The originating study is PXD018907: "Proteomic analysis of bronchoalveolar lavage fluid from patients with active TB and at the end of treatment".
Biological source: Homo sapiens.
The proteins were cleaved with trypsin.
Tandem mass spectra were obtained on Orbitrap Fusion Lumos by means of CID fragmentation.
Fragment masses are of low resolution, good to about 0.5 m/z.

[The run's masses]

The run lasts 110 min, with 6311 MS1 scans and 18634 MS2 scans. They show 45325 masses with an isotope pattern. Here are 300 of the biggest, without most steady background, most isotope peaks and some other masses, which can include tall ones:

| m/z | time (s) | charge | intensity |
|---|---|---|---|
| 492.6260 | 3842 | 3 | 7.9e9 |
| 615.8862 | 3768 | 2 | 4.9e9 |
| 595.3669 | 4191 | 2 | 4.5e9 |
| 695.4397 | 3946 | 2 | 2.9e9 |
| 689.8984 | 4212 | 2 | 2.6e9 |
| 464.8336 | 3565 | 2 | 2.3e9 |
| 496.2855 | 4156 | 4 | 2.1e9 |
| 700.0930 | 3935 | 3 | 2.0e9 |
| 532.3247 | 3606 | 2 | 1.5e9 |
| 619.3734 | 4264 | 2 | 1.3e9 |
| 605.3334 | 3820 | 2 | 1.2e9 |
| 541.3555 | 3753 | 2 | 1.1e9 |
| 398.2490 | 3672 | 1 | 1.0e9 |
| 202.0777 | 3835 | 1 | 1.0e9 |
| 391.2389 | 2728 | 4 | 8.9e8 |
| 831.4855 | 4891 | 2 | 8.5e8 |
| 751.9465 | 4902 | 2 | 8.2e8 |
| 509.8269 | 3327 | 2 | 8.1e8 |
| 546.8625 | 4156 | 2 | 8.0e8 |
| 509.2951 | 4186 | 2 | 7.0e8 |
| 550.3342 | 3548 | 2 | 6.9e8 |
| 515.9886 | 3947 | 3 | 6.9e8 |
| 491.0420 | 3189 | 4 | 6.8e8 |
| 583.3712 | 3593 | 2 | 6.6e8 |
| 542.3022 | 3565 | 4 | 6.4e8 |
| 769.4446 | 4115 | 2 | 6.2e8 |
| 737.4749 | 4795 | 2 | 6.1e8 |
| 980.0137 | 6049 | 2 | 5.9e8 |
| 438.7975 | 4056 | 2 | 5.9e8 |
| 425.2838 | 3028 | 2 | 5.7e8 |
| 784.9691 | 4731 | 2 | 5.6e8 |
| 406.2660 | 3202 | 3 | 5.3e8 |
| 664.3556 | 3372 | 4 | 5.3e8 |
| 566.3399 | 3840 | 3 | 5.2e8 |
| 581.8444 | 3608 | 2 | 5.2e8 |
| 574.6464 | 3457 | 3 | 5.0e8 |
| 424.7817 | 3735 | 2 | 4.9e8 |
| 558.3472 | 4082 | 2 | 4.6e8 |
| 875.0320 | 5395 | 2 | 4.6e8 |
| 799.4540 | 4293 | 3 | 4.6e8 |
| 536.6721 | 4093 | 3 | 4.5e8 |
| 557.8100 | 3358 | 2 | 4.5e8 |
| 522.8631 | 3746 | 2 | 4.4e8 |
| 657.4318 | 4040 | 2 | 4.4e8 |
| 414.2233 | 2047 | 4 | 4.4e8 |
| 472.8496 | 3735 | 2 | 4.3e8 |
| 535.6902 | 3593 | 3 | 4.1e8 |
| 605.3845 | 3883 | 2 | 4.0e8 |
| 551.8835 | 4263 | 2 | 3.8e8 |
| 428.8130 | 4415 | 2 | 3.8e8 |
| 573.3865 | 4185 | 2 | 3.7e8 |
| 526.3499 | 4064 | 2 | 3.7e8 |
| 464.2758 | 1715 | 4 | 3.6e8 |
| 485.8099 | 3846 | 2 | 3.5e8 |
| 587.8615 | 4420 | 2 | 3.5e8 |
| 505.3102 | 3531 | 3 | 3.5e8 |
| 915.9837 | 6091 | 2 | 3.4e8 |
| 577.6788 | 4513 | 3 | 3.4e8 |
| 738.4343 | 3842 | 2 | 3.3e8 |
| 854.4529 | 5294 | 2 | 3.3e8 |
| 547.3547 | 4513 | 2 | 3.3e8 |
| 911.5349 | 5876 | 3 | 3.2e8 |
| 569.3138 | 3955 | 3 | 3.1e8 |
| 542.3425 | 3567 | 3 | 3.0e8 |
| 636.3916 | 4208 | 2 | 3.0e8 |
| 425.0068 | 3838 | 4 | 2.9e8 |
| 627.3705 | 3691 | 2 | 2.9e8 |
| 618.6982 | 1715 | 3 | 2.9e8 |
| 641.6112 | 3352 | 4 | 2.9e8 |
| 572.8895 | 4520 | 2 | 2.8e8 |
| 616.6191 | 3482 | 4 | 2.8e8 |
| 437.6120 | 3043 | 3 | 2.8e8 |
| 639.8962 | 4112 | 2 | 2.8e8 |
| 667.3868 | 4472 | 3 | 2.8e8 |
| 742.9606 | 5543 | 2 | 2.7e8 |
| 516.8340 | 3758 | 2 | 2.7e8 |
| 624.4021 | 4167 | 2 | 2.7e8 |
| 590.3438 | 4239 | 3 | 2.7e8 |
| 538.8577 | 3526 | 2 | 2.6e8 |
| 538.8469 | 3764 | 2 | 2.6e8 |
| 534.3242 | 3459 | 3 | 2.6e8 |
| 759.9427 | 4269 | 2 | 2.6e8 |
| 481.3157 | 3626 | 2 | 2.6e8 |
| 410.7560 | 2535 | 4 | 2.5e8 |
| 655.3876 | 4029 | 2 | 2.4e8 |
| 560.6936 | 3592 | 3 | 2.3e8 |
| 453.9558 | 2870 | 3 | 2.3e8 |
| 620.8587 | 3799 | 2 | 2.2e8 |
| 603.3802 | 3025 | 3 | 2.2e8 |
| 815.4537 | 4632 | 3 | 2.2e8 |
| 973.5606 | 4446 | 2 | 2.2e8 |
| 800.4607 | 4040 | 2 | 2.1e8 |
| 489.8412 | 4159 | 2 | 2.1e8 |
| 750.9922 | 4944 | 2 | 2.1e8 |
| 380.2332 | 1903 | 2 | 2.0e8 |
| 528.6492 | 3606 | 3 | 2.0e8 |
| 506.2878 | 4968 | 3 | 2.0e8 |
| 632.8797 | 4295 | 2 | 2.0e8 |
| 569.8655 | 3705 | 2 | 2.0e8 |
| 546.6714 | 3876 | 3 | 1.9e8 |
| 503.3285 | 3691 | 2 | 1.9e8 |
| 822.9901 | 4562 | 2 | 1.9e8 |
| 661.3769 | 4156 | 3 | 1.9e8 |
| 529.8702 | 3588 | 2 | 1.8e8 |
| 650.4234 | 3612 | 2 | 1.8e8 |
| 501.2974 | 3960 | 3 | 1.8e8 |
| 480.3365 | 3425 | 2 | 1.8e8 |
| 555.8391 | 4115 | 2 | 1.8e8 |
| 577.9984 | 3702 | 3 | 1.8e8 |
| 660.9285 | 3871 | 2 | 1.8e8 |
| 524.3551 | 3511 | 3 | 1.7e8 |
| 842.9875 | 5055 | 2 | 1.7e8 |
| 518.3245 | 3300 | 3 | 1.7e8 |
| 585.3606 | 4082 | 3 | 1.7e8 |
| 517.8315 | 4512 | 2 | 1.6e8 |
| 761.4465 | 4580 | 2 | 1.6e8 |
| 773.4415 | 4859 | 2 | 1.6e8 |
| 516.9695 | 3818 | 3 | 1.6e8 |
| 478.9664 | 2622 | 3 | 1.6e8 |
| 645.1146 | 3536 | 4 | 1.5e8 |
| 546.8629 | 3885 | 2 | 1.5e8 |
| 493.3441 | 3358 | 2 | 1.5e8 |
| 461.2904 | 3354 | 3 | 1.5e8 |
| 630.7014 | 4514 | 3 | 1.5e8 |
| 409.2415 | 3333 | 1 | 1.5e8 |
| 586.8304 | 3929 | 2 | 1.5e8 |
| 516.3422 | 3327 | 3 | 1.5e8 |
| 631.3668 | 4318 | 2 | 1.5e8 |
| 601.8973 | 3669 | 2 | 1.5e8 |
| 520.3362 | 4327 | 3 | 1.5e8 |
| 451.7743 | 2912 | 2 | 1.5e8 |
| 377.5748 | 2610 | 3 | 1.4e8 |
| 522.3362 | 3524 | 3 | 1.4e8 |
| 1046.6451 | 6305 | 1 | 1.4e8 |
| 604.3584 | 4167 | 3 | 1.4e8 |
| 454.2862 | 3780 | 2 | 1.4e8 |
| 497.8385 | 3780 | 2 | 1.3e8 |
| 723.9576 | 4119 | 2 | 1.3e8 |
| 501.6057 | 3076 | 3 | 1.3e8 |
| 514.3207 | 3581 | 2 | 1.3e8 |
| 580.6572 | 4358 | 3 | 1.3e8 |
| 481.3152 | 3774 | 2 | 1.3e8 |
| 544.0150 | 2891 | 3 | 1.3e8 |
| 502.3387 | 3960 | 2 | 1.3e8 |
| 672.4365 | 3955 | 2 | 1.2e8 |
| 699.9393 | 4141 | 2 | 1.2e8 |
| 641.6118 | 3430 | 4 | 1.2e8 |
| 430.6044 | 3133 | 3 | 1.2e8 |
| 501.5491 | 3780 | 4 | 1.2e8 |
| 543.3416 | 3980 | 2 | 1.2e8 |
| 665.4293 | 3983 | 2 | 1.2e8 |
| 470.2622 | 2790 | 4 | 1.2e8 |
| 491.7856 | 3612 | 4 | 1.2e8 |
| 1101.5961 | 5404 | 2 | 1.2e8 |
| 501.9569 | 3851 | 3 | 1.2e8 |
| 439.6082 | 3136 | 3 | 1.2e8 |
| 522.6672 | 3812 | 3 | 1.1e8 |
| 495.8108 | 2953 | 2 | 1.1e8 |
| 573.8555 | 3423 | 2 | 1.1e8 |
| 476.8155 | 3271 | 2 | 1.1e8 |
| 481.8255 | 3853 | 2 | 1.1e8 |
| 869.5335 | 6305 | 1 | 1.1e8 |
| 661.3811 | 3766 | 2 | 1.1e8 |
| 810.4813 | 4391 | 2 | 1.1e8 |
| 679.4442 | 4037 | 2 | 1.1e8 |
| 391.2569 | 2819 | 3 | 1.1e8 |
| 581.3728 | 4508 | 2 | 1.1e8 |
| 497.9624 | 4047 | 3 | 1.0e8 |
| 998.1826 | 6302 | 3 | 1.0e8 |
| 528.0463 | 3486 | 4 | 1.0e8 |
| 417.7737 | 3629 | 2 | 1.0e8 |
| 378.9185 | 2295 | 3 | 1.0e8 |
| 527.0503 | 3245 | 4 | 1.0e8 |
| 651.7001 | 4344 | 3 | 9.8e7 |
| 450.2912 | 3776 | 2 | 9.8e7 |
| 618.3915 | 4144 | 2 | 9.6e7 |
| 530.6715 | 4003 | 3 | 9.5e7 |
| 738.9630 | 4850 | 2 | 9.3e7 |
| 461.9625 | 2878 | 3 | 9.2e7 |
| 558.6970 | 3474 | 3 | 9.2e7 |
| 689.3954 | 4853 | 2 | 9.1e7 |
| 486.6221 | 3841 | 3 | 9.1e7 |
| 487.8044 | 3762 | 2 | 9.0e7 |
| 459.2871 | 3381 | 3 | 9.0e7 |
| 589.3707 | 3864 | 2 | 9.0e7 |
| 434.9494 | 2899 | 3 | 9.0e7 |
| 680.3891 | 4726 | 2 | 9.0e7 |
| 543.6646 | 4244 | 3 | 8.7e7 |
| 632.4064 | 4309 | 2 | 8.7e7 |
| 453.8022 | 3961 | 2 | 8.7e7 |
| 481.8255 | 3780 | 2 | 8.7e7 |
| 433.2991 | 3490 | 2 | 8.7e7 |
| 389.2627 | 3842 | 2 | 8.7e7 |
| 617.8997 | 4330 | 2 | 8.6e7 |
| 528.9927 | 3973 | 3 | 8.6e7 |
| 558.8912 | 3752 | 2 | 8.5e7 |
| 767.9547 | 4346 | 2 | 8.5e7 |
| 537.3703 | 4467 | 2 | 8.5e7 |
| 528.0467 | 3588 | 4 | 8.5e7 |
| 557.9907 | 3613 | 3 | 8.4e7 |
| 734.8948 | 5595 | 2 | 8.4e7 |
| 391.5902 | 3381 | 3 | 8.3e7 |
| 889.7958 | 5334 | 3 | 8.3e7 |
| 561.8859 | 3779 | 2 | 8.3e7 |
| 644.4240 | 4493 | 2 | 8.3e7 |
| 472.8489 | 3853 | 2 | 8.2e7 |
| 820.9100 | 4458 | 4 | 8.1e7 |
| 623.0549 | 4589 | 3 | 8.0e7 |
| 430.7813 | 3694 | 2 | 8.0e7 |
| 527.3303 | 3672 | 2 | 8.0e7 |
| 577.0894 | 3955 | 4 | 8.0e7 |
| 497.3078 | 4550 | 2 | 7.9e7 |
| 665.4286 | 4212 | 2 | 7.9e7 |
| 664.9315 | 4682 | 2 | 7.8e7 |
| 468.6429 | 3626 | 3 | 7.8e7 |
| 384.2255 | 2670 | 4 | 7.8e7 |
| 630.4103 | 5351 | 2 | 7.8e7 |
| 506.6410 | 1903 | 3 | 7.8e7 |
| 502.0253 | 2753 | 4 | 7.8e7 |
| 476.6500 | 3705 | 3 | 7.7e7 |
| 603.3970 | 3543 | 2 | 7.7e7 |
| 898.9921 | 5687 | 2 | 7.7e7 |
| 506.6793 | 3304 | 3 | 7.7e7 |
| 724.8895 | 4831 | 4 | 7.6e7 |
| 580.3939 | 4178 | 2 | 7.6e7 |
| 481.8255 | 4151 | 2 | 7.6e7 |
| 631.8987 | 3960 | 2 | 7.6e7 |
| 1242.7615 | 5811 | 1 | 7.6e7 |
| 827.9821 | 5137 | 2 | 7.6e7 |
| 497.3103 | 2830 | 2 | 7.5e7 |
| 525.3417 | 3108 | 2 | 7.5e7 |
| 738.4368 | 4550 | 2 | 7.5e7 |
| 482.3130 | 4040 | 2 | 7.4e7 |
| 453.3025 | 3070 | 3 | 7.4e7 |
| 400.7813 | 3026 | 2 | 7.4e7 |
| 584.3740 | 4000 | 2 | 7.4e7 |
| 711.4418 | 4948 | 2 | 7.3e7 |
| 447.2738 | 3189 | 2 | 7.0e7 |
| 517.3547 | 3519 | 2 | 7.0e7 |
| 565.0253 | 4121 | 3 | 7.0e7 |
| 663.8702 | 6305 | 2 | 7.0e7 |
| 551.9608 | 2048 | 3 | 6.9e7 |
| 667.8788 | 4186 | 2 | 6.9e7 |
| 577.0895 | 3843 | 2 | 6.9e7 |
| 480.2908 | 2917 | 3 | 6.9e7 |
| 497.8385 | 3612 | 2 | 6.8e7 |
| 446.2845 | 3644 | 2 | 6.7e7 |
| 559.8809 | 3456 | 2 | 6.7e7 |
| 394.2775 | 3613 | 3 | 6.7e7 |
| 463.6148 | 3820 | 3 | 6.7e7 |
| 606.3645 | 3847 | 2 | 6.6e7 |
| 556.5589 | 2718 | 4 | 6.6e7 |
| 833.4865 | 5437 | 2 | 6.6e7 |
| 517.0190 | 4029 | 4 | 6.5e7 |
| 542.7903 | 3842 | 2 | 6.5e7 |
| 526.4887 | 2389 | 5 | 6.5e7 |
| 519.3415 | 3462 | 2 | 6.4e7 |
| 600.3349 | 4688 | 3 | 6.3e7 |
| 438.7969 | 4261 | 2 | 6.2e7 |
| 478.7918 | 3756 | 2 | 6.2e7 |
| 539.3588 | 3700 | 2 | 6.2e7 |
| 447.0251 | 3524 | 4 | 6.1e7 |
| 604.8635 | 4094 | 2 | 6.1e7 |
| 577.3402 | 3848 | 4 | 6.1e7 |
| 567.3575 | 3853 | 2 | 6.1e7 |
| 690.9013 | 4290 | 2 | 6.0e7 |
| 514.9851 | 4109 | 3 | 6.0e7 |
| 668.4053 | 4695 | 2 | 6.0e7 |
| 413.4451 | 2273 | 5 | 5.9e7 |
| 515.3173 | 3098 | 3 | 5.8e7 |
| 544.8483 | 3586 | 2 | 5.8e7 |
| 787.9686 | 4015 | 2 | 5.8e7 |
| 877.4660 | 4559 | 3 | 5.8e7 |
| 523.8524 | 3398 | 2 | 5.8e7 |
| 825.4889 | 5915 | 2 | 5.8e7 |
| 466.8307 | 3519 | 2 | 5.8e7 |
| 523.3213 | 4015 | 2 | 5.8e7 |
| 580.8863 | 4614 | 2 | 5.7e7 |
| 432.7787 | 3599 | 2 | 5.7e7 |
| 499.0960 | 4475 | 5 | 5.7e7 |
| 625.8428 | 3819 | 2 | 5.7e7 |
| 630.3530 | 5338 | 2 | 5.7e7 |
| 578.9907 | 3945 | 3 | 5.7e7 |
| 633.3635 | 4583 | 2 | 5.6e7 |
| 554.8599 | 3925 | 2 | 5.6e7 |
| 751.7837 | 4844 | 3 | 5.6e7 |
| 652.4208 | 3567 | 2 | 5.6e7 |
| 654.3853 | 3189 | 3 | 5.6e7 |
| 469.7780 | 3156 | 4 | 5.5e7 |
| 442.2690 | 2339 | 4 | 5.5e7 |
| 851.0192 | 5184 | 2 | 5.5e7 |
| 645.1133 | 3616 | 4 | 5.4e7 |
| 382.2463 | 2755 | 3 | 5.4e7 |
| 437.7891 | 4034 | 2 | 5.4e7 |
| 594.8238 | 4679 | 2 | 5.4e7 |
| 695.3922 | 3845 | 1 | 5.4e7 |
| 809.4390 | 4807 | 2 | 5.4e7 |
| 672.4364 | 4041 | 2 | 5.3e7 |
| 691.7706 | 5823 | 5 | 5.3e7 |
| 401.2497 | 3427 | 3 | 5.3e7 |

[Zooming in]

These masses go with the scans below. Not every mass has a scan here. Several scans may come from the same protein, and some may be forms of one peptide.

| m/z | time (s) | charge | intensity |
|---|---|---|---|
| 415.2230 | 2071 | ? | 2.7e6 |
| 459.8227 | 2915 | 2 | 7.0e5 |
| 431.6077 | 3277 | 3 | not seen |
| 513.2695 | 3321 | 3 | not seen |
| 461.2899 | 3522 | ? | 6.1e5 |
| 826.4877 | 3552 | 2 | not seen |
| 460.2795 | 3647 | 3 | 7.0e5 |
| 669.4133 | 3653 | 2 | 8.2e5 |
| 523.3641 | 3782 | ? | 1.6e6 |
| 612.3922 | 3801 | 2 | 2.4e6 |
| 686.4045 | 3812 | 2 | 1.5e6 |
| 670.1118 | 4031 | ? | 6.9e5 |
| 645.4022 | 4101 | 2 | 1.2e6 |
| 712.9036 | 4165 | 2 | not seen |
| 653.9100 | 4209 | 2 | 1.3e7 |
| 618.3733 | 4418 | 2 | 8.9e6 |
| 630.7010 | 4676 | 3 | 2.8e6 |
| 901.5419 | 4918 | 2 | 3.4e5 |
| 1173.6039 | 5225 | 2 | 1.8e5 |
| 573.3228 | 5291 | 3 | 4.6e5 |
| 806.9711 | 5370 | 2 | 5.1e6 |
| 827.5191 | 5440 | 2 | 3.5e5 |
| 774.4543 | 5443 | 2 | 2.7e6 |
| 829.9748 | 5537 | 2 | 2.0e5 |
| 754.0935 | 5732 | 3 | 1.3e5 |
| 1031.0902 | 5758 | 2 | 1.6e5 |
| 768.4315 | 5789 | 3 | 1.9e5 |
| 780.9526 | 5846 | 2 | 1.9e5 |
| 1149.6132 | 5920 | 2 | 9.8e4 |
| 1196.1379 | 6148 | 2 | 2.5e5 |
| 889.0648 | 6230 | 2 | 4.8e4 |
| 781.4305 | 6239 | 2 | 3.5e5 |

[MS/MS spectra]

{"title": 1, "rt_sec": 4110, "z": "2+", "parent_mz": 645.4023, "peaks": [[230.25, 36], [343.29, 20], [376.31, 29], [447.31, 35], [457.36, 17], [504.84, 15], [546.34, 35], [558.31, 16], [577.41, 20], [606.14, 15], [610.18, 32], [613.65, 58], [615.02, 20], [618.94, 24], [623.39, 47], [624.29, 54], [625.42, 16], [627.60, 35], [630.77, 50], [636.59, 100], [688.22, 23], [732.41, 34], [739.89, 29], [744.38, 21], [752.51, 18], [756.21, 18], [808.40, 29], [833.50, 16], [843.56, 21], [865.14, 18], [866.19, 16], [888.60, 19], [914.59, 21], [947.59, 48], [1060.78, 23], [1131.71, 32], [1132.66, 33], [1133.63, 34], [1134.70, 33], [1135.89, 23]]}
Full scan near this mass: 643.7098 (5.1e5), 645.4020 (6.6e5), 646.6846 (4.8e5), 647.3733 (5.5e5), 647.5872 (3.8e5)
Candidate: [+229.1629]-INTWVAK[+229.1629]
Reliability: 0.99
Fragment assignments: 636.59 parent-H2O++, 947.59 y6, 546.34 y3, 447.31 y2, 732.41 y4, 376.31 y1, 914.59 b6, 744.38 b4, 843.56 b5, 343.29 b1, 457.36 b2, 833.50 y5, 558.31 b3

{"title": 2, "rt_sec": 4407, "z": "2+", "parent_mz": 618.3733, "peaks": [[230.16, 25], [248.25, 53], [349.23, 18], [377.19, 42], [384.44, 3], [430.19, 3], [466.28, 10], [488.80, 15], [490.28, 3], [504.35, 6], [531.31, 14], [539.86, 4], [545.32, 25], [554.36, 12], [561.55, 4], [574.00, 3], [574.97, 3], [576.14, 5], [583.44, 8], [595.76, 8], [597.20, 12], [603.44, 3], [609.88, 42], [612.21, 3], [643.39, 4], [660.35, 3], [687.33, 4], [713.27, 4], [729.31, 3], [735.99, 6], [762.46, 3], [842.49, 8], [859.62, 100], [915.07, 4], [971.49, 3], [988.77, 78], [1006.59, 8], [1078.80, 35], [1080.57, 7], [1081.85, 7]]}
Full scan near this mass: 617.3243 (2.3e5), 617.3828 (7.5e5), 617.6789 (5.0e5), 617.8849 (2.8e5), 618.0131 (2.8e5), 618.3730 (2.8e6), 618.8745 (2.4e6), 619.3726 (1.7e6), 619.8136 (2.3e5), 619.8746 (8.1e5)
Candidate: not identified

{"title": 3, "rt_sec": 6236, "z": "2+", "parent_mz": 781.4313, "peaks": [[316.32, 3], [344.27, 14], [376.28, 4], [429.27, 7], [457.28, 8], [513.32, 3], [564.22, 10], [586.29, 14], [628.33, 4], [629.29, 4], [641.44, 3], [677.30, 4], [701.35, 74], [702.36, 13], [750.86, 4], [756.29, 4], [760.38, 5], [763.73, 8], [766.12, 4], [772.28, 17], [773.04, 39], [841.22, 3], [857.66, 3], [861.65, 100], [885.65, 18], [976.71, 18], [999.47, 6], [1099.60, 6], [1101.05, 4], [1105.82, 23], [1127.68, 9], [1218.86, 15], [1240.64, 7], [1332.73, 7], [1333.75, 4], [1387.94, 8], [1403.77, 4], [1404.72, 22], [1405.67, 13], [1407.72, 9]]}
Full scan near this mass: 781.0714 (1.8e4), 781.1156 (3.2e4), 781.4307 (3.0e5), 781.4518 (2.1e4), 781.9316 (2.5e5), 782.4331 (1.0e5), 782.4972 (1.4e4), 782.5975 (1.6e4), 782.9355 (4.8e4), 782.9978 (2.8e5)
Candidate: [+229.1629]-NIEDALNQLFR
Reliability: 0.99
Fragment assignments: 861.65 y7, 701.35 b4, 1105.82 y9, 976.71 y8, 885.65 b6, 1218.86 y10, 586.29 b3, 344.27 b1, 702.36 b4 iso1, 1127.68 b8, 457.28 b2, 1387.94 b10, 1240.64 b9, 429.27 a2, 1099.60 a8, 999.47 b7, 677.30 y5, 857.66 a6, 316.32 a1

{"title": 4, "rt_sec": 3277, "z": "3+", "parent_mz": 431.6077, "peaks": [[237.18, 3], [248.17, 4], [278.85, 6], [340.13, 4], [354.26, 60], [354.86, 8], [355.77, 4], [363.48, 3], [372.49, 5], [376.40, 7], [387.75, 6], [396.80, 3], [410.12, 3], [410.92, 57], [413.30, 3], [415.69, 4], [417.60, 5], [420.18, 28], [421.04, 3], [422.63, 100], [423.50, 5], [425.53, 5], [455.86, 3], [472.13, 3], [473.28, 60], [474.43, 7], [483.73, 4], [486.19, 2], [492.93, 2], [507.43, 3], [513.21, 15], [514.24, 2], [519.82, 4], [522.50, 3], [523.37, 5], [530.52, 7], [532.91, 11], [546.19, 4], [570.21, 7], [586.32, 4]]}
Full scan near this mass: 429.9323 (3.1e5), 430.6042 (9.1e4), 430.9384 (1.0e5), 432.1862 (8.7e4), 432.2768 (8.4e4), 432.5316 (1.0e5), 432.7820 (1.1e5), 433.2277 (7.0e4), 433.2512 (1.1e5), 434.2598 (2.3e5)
Candidate: [+229.1629]-SSRFLPK[+229.1629]
Reliability: 0.60
Could also be: other (confidence 0.40)
Fragment assignments: 473.28 y2, 354.26 b4++, 410.92 b5++, 474.43 y2 iso1, 586.32 y3

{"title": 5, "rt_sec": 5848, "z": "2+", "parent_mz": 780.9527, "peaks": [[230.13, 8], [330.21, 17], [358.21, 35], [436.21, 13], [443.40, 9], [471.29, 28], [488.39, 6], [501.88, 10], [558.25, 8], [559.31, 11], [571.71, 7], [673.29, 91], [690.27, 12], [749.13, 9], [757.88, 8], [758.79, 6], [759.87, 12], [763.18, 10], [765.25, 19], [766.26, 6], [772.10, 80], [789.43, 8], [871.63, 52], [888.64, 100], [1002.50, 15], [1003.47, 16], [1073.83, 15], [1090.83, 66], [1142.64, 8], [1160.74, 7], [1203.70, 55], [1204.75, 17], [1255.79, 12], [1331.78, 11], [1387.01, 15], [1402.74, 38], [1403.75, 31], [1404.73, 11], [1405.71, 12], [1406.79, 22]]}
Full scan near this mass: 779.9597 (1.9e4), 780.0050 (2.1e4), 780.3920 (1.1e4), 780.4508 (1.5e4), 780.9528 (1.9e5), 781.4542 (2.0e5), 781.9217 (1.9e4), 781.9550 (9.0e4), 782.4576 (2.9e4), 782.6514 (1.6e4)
Candidate: [+229.1629]-QISDVVMASLLR
Reliability: 0.99
Fragment assignments: 888.64 y8, 673.29 b4, 772.10 parent-H2O++, 1090.83 y10, 1203.70 y11, 871.63 b6, 358.21 b1, 471.29 b2, 330.21 a1, 1204.75 y11 iso1, 1003.47 y9, 1387.01 b11, 1002.50 b7, 1255.79 b10-H2O, 690.27 y6, 559.31 y5, 443.40 a2, 1142.64 b9-H2O, 558.25 b3, 789.43 y7, 1160.74 b9, 488.39 y4

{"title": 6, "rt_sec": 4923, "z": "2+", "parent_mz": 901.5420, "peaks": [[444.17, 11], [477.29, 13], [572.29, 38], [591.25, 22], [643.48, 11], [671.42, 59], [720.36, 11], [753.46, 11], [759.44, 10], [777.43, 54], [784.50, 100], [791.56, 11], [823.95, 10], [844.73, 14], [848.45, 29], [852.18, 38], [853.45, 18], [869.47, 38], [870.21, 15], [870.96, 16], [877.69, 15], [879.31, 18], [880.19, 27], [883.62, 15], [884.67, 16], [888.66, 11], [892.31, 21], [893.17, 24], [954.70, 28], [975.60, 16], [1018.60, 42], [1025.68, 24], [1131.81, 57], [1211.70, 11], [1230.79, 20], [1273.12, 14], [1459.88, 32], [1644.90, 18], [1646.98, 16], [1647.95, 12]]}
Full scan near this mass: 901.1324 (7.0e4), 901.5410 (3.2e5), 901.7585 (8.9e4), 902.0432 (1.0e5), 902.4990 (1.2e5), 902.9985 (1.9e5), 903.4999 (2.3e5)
Candidate: [+229.1629]-LTQVLLGAGENTK[+229.1629]
Reliability: 0.99
Fragment assignments: 784.50 b5, 671.42 b4, 1131.81 y9, 777.43 y5, 1018.60 y8, 572.29 b3, 1459.88 y12, 848.45 y6, 954.70 b7, 1025.68 b8, 591.25 y3, 1230.79 y10, 477.29 y2, 1211.70 b10, 643.48 a4, 444.17 b2 or y7-H2O++, 720.36 y4, 759.44 y5-H2O

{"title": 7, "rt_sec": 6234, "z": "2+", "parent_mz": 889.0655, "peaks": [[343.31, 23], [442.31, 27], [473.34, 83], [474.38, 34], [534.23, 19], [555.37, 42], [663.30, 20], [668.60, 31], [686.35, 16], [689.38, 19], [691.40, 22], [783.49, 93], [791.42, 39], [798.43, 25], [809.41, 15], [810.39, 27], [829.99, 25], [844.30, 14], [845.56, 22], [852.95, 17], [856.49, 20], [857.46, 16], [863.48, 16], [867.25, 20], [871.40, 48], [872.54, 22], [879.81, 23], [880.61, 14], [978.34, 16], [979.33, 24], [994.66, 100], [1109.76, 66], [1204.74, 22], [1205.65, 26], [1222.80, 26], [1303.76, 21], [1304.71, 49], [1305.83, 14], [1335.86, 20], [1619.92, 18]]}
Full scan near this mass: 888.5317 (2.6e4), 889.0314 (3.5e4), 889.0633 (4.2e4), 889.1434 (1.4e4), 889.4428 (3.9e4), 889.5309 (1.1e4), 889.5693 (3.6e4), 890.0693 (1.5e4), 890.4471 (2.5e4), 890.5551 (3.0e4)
Candidate: [+229.1629]-LVLLN[+0.9840]AIYLSAK[+229.1629]
Reliability: 0.99
Fragment assignments: 994.66 y7, 783.49 b5, 1109.76 y8, 555.37 b3, 668.60 b4, 442.31 b2, 810.39 y5, 1222.80 y9, 1205.65 y9-NH3, 343.31 b1, 1204.74 y9-H2O, 1335.86 y10, 534.23 y3

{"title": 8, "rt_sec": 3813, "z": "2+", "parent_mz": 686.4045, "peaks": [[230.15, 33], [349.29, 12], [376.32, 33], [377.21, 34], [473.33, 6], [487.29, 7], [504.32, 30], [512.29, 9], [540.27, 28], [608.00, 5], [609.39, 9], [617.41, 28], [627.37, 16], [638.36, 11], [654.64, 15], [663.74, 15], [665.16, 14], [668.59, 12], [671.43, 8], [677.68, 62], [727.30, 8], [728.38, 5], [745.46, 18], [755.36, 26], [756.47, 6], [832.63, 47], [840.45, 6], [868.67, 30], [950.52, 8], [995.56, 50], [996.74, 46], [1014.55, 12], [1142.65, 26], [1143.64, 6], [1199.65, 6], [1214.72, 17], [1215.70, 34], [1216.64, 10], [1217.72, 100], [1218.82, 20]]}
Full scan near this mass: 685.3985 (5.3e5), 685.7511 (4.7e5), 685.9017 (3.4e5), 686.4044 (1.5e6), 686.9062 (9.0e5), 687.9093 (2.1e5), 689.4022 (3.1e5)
Candidate: [+229.1629]-FYSQLQK[+229.1629]
Reliability: 0.99
Fragment assignments: 677.68 parent-H2O++, 995.56 y6, 832.63 y5, 377.21 b1, 376.32 y1, 504.32 y2, 617.41 y3, 540.27 b2, 755.36 b4, 745.46 y4, 627.37 b3, 349.29 a1, 609.39 b3-H2O, 512.29 a2, 487.29 y2-NH3, 756.47 b4 iso1, 840.45 a5

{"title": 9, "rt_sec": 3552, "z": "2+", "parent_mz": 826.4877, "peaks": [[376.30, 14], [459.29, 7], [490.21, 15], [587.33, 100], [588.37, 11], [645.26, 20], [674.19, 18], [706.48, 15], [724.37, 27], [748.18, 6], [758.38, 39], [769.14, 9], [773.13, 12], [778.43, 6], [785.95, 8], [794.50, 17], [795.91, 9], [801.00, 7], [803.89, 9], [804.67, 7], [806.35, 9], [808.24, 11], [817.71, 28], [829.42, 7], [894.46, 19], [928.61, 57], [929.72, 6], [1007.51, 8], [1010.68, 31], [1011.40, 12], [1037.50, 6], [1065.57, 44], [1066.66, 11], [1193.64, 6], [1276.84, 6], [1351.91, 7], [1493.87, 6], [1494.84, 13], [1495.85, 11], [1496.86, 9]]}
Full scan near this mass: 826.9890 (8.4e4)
Candidate: [+229.1629]-AGTWLAVHPNK[+229.1629]
Reliability: 0.99
Fragment assignments: 587.33 y3, 928.61 b7, 1065.57 b8, 758.38 b5, 817.71 parent-H2O++, 724.37 y4, 645.26 b4, 894.46 y6, 490.21 y2, 376.30 y1, 1066.66 b8 iso1, 588.37 y3 iso1, 806.35 y5-NH3, 1007.51 y7, 459.29 b3, 829.42 b6, 1351.91 y10, 1037.50 a8, 929.72 b7 iso1, 1193.64 y8

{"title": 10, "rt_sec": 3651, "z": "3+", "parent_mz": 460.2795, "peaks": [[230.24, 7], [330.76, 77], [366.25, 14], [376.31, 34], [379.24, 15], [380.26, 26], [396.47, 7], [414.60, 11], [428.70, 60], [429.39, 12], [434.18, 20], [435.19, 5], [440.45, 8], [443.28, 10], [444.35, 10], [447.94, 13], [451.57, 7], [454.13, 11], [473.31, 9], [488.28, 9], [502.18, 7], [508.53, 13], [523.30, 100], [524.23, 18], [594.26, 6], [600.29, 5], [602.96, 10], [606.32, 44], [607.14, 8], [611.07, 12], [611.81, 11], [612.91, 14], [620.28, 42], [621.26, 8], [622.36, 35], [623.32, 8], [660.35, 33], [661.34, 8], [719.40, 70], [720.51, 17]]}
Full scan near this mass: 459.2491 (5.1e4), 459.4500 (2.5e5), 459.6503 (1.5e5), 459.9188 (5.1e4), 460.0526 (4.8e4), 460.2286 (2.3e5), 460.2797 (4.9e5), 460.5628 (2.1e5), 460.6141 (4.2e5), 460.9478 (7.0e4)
Candidate: [+229.1629]-VNYIHFK[+229.1629]
Reliability: 0.98
Fragment assignments: 523.30 y2, 330.76 y3++, 719.40 b4, 428.70 b5++, 606.32 b3, 376.31 y1, 660.35 y3, 524.23 y2 iso1, 720.51 b4 iso1, 443.28 b2, 661.34 y3 iso1, 607.14 b3 iso1, 502.18 b6++

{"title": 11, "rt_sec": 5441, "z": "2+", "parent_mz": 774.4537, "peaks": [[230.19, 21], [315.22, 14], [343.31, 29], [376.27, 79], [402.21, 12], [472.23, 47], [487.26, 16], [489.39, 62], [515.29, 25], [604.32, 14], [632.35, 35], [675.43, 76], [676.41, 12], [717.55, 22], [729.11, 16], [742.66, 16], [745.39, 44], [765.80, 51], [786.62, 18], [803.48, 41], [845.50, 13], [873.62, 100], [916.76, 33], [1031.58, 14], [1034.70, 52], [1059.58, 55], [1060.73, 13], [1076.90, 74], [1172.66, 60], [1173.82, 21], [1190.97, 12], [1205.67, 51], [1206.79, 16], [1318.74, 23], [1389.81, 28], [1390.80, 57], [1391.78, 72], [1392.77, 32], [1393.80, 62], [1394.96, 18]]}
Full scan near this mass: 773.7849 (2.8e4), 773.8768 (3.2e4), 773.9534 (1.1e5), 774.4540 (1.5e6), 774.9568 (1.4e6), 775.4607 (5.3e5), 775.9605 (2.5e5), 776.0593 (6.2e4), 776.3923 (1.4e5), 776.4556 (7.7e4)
Candidate: [+229.1629]-LEC[+57.0215]LQWLK[+229.1629]
Reliability: 0.99
Fragment assignments: 873.62 b5, 376.27 y1, 675.43 y3, 489.39 y2, 1172.66 b7, 1059.58 b6, 765.80 parent-H2O++, 1205.67 y7, 472.23 b2, 745.39 b4, 803.48 y4, 632.35 b3, 916.76 y5, 343.31 b1, 1173.82 b7 iso1, 1206.79 y7 iso1, 1031.58 a6, 315.22 a1, 604.32 a3, 1060.73 b6 iso1, 845.50 a5, 402.21 y4++, 676.41 y3 iso1

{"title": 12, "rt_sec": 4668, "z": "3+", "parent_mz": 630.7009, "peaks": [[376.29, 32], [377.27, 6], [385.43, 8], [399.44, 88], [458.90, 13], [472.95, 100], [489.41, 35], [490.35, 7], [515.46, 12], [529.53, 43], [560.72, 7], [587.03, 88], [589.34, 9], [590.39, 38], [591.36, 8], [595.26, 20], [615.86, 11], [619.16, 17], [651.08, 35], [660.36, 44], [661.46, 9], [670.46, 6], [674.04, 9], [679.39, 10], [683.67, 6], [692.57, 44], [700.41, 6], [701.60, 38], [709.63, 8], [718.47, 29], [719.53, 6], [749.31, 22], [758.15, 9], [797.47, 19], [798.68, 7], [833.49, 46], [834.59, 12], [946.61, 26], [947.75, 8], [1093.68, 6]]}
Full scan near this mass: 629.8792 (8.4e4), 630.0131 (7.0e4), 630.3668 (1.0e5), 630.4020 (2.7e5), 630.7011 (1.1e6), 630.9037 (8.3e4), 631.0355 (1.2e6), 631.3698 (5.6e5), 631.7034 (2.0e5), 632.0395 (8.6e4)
Candidate: [+229.1629]-YPVAHFIDQTLK[+229.1629]
Reliability: 0.99
Fragment assignments: 472.95 b6++, 399.44 b5++, 587.03 b8++, 833.49 y5, 660.36 b4, 529.53 b7++, 590.39 y3, 701.60 b10++, 651.08 b9++, 489.41 y2, 376.29 y1, 718.47 y4, 946.61 y6, 797.47 b5, 834.59 y5 iso1, 615.86 y8++, 758.15 b11++, 661.46 b4 iso1, 589.34 b3, 591.36 y3 iso1, 947.75 y6 iso1, 719.53 y4 iso1, 1093.68 y7, 377.27 y1 iso1, 700.41 y4-H2O

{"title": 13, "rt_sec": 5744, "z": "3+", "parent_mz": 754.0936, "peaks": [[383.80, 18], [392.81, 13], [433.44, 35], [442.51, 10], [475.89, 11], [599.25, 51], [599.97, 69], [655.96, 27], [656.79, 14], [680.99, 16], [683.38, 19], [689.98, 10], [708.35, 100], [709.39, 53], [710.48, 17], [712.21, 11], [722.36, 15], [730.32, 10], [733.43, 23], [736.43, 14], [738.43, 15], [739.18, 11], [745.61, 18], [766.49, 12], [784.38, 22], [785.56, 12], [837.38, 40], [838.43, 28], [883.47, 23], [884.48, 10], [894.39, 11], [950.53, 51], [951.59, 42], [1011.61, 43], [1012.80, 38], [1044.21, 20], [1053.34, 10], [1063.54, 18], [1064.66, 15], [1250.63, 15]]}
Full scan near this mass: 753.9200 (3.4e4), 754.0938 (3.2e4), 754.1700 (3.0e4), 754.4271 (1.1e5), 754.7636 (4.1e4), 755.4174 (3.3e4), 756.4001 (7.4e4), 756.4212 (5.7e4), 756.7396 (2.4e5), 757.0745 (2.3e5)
Candidate: [+229.1629]-SLGPVTVQWLLEPHDAIR
Reliability: 0.99
Fragment assignments: 708.35 y6, 709.39 y6 iso1, 599.25 b9++, 950.53 y8, 1011.61 b8, 837.38 y7, 838.43 y7 iso1, 655.96 b10++, 883.47 b7, 784.38 b6, 683.38 b5, 1063.54 y9, 1064.66 y9 iso1, 392.81 b6++, 766.49 b6-H2O, 785.56 b6 iso1, 475.89 y8++, 894.39 b14++, 884.48 b7 iso1

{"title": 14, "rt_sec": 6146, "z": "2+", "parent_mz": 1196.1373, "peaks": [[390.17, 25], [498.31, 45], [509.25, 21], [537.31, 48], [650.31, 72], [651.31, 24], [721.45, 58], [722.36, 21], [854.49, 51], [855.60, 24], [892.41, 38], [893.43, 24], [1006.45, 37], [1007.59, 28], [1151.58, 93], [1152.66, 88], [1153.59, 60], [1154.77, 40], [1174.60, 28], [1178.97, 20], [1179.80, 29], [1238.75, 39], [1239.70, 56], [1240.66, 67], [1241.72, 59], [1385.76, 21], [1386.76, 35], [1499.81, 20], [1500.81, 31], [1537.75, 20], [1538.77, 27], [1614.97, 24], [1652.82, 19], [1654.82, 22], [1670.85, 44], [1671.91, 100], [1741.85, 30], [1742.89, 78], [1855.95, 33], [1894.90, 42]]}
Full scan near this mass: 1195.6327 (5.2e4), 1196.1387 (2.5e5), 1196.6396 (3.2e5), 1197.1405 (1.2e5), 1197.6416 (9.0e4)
Candidate: [+229.1629]-C[+57.0215]FLAGNNFSPTVNLELPLR
Reliability: 0.99
Fragment assignments: 1151.58 y10, 650.31 b3, 1240.66 b9, 1241.72 b9 iso1, 721.45 b4, 854.49 y7, 537.31 b2, 498.31 y4, 1670.85 y15, 1238.75 y11, 892.41 b6, 1006.45 b7, 1741.85 y16, 1007.59 b7 iso1, 390.17 b1, 893.43 b6 iso1, 855.60 y7 iso1, 651.31 b3 iso1, 1385.76 y12, 722.36 b4 iso1, 509.25 a2, 1499.81 y13, 1537.75 b12, 1652.82 y15-H2O

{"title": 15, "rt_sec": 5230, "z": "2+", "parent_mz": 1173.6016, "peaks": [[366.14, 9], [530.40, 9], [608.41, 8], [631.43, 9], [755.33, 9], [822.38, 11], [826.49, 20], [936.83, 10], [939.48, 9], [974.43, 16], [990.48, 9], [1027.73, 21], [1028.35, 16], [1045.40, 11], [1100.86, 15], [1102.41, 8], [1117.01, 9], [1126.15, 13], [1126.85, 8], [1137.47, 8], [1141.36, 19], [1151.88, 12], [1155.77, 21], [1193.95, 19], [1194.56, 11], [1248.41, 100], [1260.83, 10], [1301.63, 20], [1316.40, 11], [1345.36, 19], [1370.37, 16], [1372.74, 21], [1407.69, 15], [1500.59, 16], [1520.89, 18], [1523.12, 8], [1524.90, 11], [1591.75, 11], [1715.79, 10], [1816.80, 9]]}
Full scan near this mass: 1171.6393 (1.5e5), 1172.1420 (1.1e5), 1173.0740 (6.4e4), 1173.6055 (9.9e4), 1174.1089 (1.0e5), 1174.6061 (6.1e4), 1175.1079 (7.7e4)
Candidate: [+229.1629]-TAQTGSAQATNFIAFAAQYR
Reliability: 0.99
Fragment assignments: 1372.74 y12, 826.49 y7, 1301.63 y11, 1520.89 b13, 1500.59 y13, 974.43 b8, 1028.35 b9-NH3, 1407.69 b12, 1591.75 b14, 1045.40 b9, 1715.79 y16, 1260.83 b11, 530.40 b3, 755.33 y6, 939.48 y8, 1816.80 y17, 631.43 b4, 608.41 y5

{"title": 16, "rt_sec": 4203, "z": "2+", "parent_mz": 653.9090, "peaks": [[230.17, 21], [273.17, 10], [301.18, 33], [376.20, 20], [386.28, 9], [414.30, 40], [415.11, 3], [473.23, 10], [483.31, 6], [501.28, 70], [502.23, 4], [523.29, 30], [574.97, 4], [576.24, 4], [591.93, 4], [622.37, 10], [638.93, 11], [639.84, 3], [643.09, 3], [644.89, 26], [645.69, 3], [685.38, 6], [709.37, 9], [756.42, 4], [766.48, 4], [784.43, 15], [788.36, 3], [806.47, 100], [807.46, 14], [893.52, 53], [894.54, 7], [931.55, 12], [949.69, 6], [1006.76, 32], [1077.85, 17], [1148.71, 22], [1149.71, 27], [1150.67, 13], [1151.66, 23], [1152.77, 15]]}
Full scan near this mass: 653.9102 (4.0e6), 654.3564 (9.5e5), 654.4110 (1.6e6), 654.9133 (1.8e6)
Candidate: [+229.1629]-ALSPSVFK[+229.1629]
Reliability: 0.99
Fragment assignments: 806.47 y5, 501.28 b3, 893.52 y6, 414.30 b2, 301.18 b1, 1006.76 y7, 523.29 y2, 644.89 parent-H2O++, 376.20 y1, 784.43 b6, 807.46 y5 iso1, 931.55 b7, 622.37 y3, 473.23 a3, 273.17 a1, 709.37 y4, 386.28 a2, 894.54 y6 iso1, 685.38 b5, 483.31 b3-H2O, 756.42 a6, 502.23 b3 iso1, 766.48 b6-H2O, 788.36 y5-H2O, 415.11 b2 iso1

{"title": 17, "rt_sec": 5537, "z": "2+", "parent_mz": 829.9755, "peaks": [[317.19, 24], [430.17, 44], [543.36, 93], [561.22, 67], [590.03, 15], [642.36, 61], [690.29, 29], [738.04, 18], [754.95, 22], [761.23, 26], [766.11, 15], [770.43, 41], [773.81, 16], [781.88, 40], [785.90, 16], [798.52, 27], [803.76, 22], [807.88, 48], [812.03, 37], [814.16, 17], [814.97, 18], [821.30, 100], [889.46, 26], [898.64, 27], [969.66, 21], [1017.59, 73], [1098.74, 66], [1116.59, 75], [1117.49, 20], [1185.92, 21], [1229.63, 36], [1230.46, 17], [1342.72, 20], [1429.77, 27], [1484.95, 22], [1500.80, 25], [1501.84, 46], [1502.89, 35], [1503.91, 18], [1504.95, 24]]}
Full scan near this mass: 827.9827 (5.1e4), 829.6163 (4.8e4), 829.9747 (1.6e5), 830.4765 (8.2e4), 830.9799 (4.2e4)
Candidate: [+229.1629]-SLLVQQAESWIR
Reliability: 0.99
Fragment assignments: 821.30 parent-H2O++, 543.36 b3, 1116.59 y9, 1017.59 y8, 561.22 y4, 1098.74 b8, 642.36 b4, 430.17 b2, 770.43 b5, 1229.63 y10, 690.29 y5, 898.64 b6, 761.23 y6, 889.46 y7, 317.19 b1, 1484.95 b11, 969.66 b7, 1117.49 y9 iso1, 1342.72 y11, 1230.46 y10 iso1

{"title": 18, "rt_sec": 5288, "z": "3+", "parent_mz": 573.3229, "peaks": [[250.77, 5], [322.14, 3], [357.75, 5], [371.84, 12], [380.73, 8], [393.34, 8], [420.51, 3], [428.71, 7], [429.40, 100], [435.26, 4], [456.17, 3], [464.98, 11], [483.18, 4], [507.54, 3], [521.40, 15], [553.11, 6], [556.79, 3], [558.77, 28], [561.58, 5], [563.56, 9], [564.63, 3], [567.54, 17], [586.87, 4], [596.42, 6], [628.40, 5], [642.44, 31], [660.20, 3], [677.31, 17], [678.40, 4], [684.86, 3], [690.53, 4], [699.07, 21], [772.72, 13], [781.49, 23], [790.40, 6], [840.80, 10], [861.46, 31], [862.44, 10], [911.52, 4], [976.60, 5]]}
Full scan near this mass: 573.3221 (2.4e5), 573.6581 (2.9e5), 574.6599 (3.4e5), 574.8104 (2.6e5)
Relative to scan 3, this peptide measures about 156.10 Da heavier. The peaks in common include scan 3's y5, y7 and y8.
Candidate: [+229.1629]-RNIEDALNQLFR
Reliability: 0.99
Fragment assignments: 429.40 b5++, 642.44 b9++, 861.46 y7, 699.07 b10++, 567.54 parent-H2O+++, 677.31 y5, 521.40 b7++, 772.72 b11++, 371.84 b4++, 464.98 b6++, 862.44 y7 iso1, 790.40 y6, 596.42 b3-NH3, 976.60 y8, 250.77 b2++, 435.26 y3, 483.18 b2-NH3, 678.40 y5 iso1, 322.14 y2

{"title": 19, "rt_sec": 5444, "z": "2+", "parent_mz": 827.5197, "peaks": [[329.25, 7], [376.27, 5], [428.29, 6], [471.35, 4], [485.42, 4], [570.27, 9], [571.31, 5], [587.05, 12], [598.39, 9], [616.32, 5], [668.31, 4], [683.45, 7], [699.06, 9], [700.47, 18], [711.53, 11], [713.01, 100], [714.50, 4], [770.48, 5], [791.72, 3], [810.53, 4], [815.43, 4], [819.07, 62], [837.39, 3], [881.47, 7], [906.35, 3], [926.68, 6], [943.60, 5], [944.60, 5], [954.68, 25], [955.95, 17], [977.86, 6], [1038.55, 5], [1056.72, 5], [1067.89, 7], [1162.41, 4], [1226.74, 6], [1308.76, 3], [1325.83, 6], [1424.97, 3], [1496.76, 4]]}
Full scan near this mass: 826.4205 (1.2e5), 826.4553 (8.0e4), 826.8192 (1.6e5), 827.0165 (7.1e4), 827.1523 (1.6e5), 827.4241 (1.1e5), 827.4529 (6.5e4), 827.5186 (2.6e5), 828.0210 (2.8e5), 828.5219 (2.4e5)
Candidate: [+229.1629]-VVGLIQDLK[+229.1629]PN
Reliability: 0.99
Fragment assignments: 713.01 b9++, 954.68 b7, 700.47 y4, 711.53 b5, 570.27 y3-NH3, 598.39 b4, 329.25 b1, 1325.83 y10, 1226.74 y9, 428.29 b2, 943.60 y6, 1056.72 y7, 1038.55 y7-H2O, 571.31 y3-NH3 iso1, 485.42 b3, 815.43 y5, 1308.76 y10-NH3, 1424.97 b9

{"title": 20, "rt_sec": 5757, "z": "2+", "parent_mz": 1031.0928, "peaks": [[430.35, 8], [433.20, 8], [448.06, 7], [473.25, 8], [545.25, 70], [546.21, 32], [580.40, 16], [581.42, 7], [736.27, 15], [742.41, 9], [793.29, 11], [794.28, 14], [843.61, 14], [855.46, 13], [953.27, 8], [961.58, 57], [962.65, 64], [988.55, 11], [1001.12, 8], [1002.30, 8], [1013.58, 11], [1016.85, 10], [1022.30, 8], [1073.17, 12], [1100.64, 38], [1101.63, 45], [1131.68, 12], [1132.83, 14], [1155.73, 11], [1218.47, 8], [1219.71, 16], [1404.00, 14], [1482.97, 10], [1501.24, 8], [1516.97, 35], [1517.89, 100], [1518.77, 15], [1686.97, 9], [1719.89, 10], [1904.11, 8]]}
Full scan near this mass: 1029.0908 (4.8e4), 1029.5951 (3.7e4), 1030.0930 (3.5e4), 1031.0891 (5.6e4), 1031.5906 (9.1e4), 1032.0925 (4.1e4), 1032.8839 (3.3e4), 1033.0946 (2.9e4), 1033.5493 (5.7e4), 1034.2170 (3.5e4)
Candidate: [+229.1629]-LSN[+0.9840]NALSGLPQGVFGK[+229.1629]
Reliability: 0.80
Could also be: [+229.1629]-LSNN[+0.9840]ALSGLPQGVFGK[+229.1629] (confidence 0.15)
Fragment assignments under the best match: 545.25 b3, 961.58 y7, 1100.64 b9, 1516.97 y13, 546.21 b3 iso1, 580.40 y3, 843.61 b6, 1131.68 y9, 430.35 b2, 433.20 y2, 1022.30 parent-H2O++, 581.42 y3 iso1

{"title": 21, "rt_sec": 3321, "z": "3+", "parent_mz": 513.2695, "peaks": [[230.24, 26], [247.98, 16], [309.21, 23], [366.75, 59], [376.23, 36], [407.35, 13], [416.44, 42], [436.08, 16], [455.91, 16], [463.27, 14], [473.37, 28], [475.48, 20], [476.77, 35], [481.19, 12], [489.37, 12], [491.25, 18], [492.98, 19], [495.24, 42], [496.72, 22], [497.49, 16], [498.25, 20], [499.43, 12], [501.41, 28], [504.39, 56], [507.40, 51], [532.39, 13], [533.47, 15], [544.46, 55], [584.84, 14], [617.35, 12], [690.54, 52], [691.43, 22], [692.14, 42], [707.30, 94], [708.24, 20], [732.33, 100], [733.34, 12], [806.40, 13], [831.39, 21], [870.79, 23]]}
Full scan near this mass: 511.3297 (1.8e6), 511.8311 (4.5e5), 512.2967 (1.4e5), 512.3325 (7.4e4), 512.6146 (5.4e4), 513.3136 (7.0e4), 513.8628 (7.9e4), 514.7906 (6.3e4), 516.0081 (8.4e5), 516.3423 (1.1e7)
Candidate: [+229.1629]-NSLYVN[+0.9840]GFTHR
Reliability: 0.40
Could also be: other (confidence 0.60)
Fragment assignments: 732.33 y6, 707.30 b4, 366.75 y6++, 544.46 b3, 507.40 parent-H2O+++, 416.44 y7++, 309.21 y5++, 831.39 y7, 708.24 b4 iso1, 806.40 b5, 407.35 y7-H2O++, 617.35 y5, 733.34 y6 iso1

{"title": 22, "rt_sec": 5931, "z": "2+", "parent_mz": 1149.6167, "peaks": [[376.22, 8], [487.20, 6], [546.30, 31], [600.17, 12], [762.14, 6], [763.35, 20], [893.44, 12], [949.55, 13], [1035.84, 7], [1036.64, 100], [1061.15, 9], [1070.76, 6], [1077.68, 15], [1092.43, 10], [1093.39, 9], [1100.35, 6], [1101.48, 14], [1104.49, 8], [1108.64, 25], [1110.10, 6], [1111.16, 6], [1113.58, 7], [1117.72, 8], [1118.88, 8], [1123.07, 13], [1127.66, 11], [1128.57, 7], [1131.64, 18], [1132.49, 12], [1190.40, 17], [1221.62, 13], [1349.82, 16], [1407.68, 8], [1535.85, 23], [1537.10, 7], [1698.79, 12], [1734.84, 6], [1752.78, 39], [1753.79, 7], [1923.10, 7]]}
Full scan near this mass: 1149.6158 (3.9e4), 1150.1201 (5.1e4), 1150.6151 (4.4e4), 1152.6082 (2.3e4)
Candidate: [+229.1629]-EQLYWQLSQMTN[+0.9840]GIK[+229.1629]
Reliability: 0.99
Fragment assignments: 1752.78 b12, 546.30 y3, 1108.64 y8, 1535.85 y11, 763.35 b4, 1190.40 b7, 1349.82 y10, 1077.68 b6, 949.55 b5, 1221.62 y9, 1698.79 y12, 600.17 b3, 893.44 y6, 376.22 y1, 1753.79 b12 iso1, 1734.84 b12-H2O, 487.20 b2

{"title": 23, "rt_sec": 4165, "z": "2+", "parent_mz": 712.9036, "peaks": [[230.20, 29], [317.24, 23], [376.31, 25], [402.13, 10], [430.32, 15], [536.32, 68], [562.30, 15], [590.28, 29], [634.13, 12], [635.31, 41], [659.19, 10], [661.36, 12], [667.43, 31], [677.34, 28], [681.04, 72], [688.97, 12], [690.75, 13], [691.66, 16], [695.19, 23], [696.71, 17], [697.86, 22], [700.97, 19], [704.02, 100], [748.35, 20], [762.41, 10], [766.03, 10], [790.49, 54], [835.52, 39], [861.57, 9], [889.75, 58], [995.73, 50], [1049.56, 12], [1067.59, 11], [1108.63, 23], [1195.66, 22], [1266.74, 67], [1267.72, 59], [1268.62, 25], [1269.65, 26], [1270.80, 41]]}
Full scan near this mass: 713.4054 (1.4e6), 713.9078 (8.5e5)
Candidate: [+229.1629]-SLC[+57.0215]SLVC[+57.0215]K[+229.1629]
Reliability: 0.99
Fragment assignments: 704.02 parent-H2O++, 536.32 y2, 790.49 b5, 995.73 y6, 635.31 y3, 835.52 y5, 590.28 b3, 677.34 b4, 376.31 y1, 1108.63 y7, 317.24 b1, 748.35 y4, 430.32 b2, 562.30 a3, 1049.56 b7, 861.57 a6

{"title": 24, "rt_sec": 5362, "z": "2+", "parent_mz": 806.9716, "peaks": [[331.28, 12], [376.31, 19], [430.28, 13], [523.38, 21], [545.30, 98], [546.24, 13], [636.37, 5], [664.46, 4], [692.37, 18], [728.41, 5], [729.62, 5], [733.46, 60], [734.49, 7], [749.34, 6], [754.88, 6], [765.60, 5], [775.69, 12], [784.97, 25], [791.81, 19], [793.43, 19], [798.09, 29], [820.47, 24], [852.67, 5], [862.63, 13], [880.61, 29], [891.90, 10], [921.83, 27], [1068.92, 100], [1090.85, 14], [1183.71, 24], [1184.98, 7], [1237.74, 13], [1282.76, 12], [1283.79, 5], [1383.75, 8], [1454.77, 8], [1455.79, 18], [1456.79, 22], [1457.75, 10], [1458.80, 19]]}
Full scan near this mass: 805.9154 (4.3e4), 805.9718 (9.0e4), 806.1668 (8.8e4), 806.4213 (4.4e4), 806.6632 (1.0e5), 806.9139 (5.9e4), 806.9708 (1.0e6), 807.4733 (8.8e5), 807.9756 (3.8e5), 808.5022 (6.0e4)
Candidate: [+229.1629]-TVDFTSPLFK[+229.1629]
Reliability: 0.99
Fragment assignments: 545.30 b3, 733.46 y4, 798.09 parent-H2O++, 880.61 b6, 820.47 y5, 1183.71 y8, 523.38 y2, 376.31 y1, 793.43 b5, 692.37 b4, 430.28 b2, 546.24 b3 iso1, 1237.74 b9, 331.28 b1, 1282.76 y9, 734.49 y4 iso1, 1283.79 y9 iso1, 765.60 a5, 636.37 y3, 664.46 a4

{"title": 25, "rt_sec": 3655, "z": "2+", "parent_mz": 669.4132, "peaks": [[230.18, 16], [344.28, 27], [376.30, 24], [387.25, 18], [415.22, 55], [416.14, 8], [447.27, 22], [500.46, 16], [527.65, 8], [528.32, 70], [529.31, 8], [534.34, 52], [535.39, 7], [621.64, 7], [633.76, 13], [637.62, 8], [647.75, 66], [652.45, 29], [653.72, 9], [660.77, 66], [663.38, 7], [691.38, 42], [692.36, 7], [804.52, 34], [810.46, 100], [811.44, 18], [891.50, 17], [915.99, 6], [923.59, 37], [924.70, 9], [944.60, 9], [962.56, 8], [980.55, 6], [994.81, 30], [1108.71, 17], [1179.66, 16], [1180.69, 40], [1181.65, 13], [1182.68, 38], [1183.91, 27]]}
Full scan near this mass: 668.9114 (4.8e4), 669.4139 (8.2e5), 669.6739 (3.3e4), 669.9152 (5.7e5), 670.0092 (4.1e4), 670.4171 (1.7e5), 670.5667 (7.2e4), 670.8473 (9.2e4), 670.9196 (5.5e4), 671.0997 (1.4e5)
Relative to scan 7, the neutral mass is about 439.30 Da lighter. The peaks in common include scan 7's y3, y5 and y7. Shifted by that mass: scan 7's b5 to 344.28 (b1 here).
Candidate: [+229.1629]-NAIYLSAK[+229.1629]
Reliability: 0.99
Fragment assignments: 810.46 y5, 528.32 b3, 660.77 parent-H2O++, 415.22 b2, 534.34 y3, 691.38 b4, 923.59 y6, 804.52 b5, 994.81 y7, 344.28 b1, 376.30 y1, 447.27 y2, 811.44 y5 iso1, 387.25 a2, 891.50 b6, 500.46 a3, 944.60 b7-H2O, 924.70 y6 iso1, 416.14 b2 iso1, 529.31 b3 iso1, 962.56 b7, 692.36 b4 iso1, 663.38 a4, 535.39 y3 iso1

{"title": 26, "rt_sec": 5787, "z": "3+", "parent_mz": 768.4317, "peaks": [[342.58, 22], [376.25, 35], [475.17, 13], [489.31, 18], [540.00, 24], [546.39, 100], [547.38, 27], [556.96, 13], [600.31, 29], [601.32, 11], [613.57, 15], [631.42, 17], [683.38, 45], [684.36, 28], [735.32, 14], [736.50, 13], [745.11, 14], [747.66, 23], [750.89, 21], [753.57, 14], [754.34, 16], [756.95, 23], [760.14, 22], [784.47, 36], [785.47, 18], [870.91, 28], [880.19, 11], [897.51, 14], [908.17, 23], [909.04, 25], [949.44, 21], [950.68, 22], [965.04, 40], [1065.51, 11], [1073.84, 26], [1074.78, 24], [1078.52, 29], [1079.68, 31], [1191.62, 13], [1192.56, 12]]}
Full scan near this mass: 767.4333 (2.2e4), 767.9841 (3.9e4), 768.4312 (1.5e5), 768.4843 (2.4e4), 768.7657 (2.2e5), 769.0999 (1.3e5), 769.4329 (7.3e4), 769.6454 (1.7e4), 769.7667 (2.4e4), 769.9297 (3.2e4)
Candidate: [+229.1629]-EQLYWELSQLTHGIK[+229.1629]
Reliability: 0.99
Fragment assignments: 546.39 y3, 683.38 y4, 784.47 y5, 376.25 y1, 600.31 b3, 1078.52 b6, 870.91 b12-NH3++ or b12-H2O++, 547.38 y3 iso1, 909.04 y13++, 908.17 b13++, 342.58 y7+++ or y4++, 949.44 b5, 489.31 y2, 785.47 y5 iso1, 613.57 y9++, 897.51 y6, 556.96 y8++, 1191.62 b7, 601.32 b3 iso1

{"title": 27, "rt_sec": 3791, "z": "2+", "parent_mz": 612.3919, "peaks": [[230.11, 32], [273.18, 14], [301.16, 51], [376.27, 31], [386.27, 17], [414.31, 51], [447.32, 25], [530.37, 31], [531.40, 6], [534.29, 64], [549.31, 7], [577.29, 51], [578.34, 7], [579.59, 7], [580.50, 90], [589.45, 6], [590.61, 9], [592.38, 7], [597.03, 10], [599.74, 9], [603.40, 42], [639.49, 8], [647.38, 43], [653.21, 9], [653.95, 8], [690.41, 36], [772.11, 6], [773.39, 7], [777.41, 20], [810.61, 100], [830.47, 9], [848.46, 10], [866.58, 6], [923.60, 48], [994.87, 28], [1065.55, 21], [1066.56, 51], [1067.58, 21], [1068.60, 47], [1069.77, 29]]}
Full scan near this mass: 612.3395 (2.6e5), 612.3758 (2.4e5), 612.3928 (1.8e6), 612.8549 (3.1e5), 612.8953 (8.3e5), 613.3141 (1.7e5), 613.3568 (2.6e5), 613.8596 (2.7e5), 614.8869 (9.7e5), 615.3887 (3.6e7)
Compared with scan 25, this peptide measures about 114.04 Da lighter. Shared peaks include scan 25's y1, y2, y3, y5 and y6. Moved by the same mass: that scan's b2 to 301.16 (b1 here), b3 to 414.31 (b2 here), b4 to 577.29 (b3 here), b5 to 690.41 (b4 here), b6 to 777.41 (b5 here).
Candidate: [+229.1629]-AIYLSAK[+229.1629]
Reliability: 0.99
Fragment assignments: 810.61 y5, 534.29 y3, 301.16 b1, 577.29 b3, 414.31 b2, 923.60 y6, 647.38 y4, 603.40 parent-H2O++, 690.41 b4, 376.27 y1, 447.32 y2, 777.41 b5, 386.27 a2, 273.18 a1, 848.46 b6, 830.47 b6-H2O, 578.34 b3 iso1, 549.31 a3

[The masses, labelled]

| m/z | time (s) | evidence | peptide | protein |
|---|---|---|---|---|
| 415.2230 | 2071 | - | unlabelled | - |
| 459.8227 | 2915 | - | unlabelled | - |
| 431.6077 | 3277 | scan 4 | [+229.1629]-SSRFLPK[+229.1629] (uncertain) | - |
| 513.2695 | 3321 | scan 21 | [+229.1629]-NSLYVN[+0.9840]GFTHR (only a guess) | MUC16, if the peptide is right |
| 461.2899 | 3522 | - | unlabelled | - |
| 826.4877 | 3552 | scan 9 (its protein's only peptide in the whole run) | [+229.1629]-AGTWLAVHPNK[+229.1629] | SUSD2 (rests on one peptide) |
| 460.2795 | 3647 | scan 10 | [+229.1629]-VNYIHFK[+229.1629] | SERPINA7 |
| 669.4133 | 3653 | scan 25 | [+229.1629]-NAIYLSAK[+229.1629] | SERPING1 |
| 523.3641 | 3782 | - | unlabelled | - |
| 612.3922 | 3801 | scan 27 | [+229.1629]-AIYLSAK[+229.1629] | SERPING1 |
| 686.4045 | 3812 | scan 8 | [+229.1629]-FYSQLQK[+229.1629] | MUC4 |
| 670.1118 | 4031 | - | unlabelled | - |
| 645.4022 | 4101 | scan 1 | [+229.1629]-INTWVAK[+229.1629] | SERPING1 |
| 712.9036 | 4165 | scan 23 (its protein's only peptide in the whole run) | [+229.1629]-SLC[+57.0215]SLVC[+57.0215]K[+229.1629] | FGGY (rests on one peptide) |
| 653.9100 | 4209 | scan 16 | [+229.1629]-ALSPSVFK[+229.1629] | SERPING1 |
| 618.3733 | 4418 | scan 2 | unlabelled | - |
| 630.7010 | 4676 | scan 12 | [+229.1629]-YPVAHFIDQTLK[+229.1629] | SERPING1 |
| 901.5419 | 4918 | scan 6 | [+229.1629]-LTQVLLGAGENTK[+229.1629] | SERPING1 |
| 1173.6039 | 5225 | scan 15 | [+229.1629]-TAQTGSAQATNFIAFAAQYR | MUC4 |
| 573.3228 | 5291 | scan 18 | [+229.1629]-RNIEDALNQLFR | MUC16 |
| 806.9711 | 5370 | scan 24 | [+229.1629]-TVDFTSPLFK[+229.1629] | MUC4 |
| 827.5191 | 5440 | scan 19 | [+229.1629]-VVGLIQDLK[+229.1629]PN | SERPINA7 |
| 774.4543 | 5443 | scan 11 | [+229.1629]-LEC[+57.0215]LQWLK[+229.1629] | MUC4 |
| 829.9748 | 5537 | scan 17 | [+229.1629]-SLLVQQAESWIR | MUC4 |
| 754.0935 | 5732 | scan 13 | [+229.1629]-SLGPVTVQWLLEPHDAIR | MUC4 |
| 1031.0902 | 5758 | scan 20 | [+229.1629]-LSN[+0.9840]NALSGLPQGVFGK[+229.1629] (site uncertain) | CPN2 |
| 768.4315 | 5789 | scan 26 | [+229.1629]-EQLYWELSQLTHGIK[+229.1629] | MUC16 |
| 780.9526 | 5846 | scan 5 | [+229.1629]-QISDVVMASLLR | KPNB1 |
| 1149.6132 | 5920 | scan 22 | [+229.1629]-EQLYWQLSQMTN[+0.9840]GIK[+229.1629] | MUC16 |
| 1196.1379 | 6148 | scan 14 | [+229.1629]-C[+57.0215]FLAGNNFSPTVNLELPLR | MUC4 |
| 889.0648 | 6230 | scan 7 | [+229.1629]-LVLLN[+0.9840]AIYLSAK[+229.1629] | SERPING1 |
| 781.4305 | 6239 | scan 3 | [+229.1629]-NIEDALNQLFR | MUC16 |

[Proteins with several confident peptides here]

- Scans 1, 6, 7, 12, 16, 25 and 27: 7 peptides of Plasma protease C1 inhibitor (SERPING1, P05155). These scans cover residues 178-190, 262-268, 287-298, 330-341 and 373-380 of its 500 residues.
- Scans 3, 18, 22 and 26: 4 peptides of Mucin-16 (MUC16, Q8WXI7). These scans cover residues 12941-12955, 13097-13111 and 14351-14362 of its 14507 residues. Scan 21 may belong here too.
- Scans 8, 11, 13, 14, 15, 17 and 24: 7 peptides of Mucin-4 (MUC4, Q99102). These scans cover residues 4334-4343, 4424-4435, 4559-4566, 4724-4743, 4746-4763, 4895-4901 and 5156-5174 of its 5412 residues.
- Scans 10 and 19: 2 peptides of Thyroxine-binding globulin (SERPINA7, P05543). These scans cover residues 185-195 and 201-207 of its 415 residues.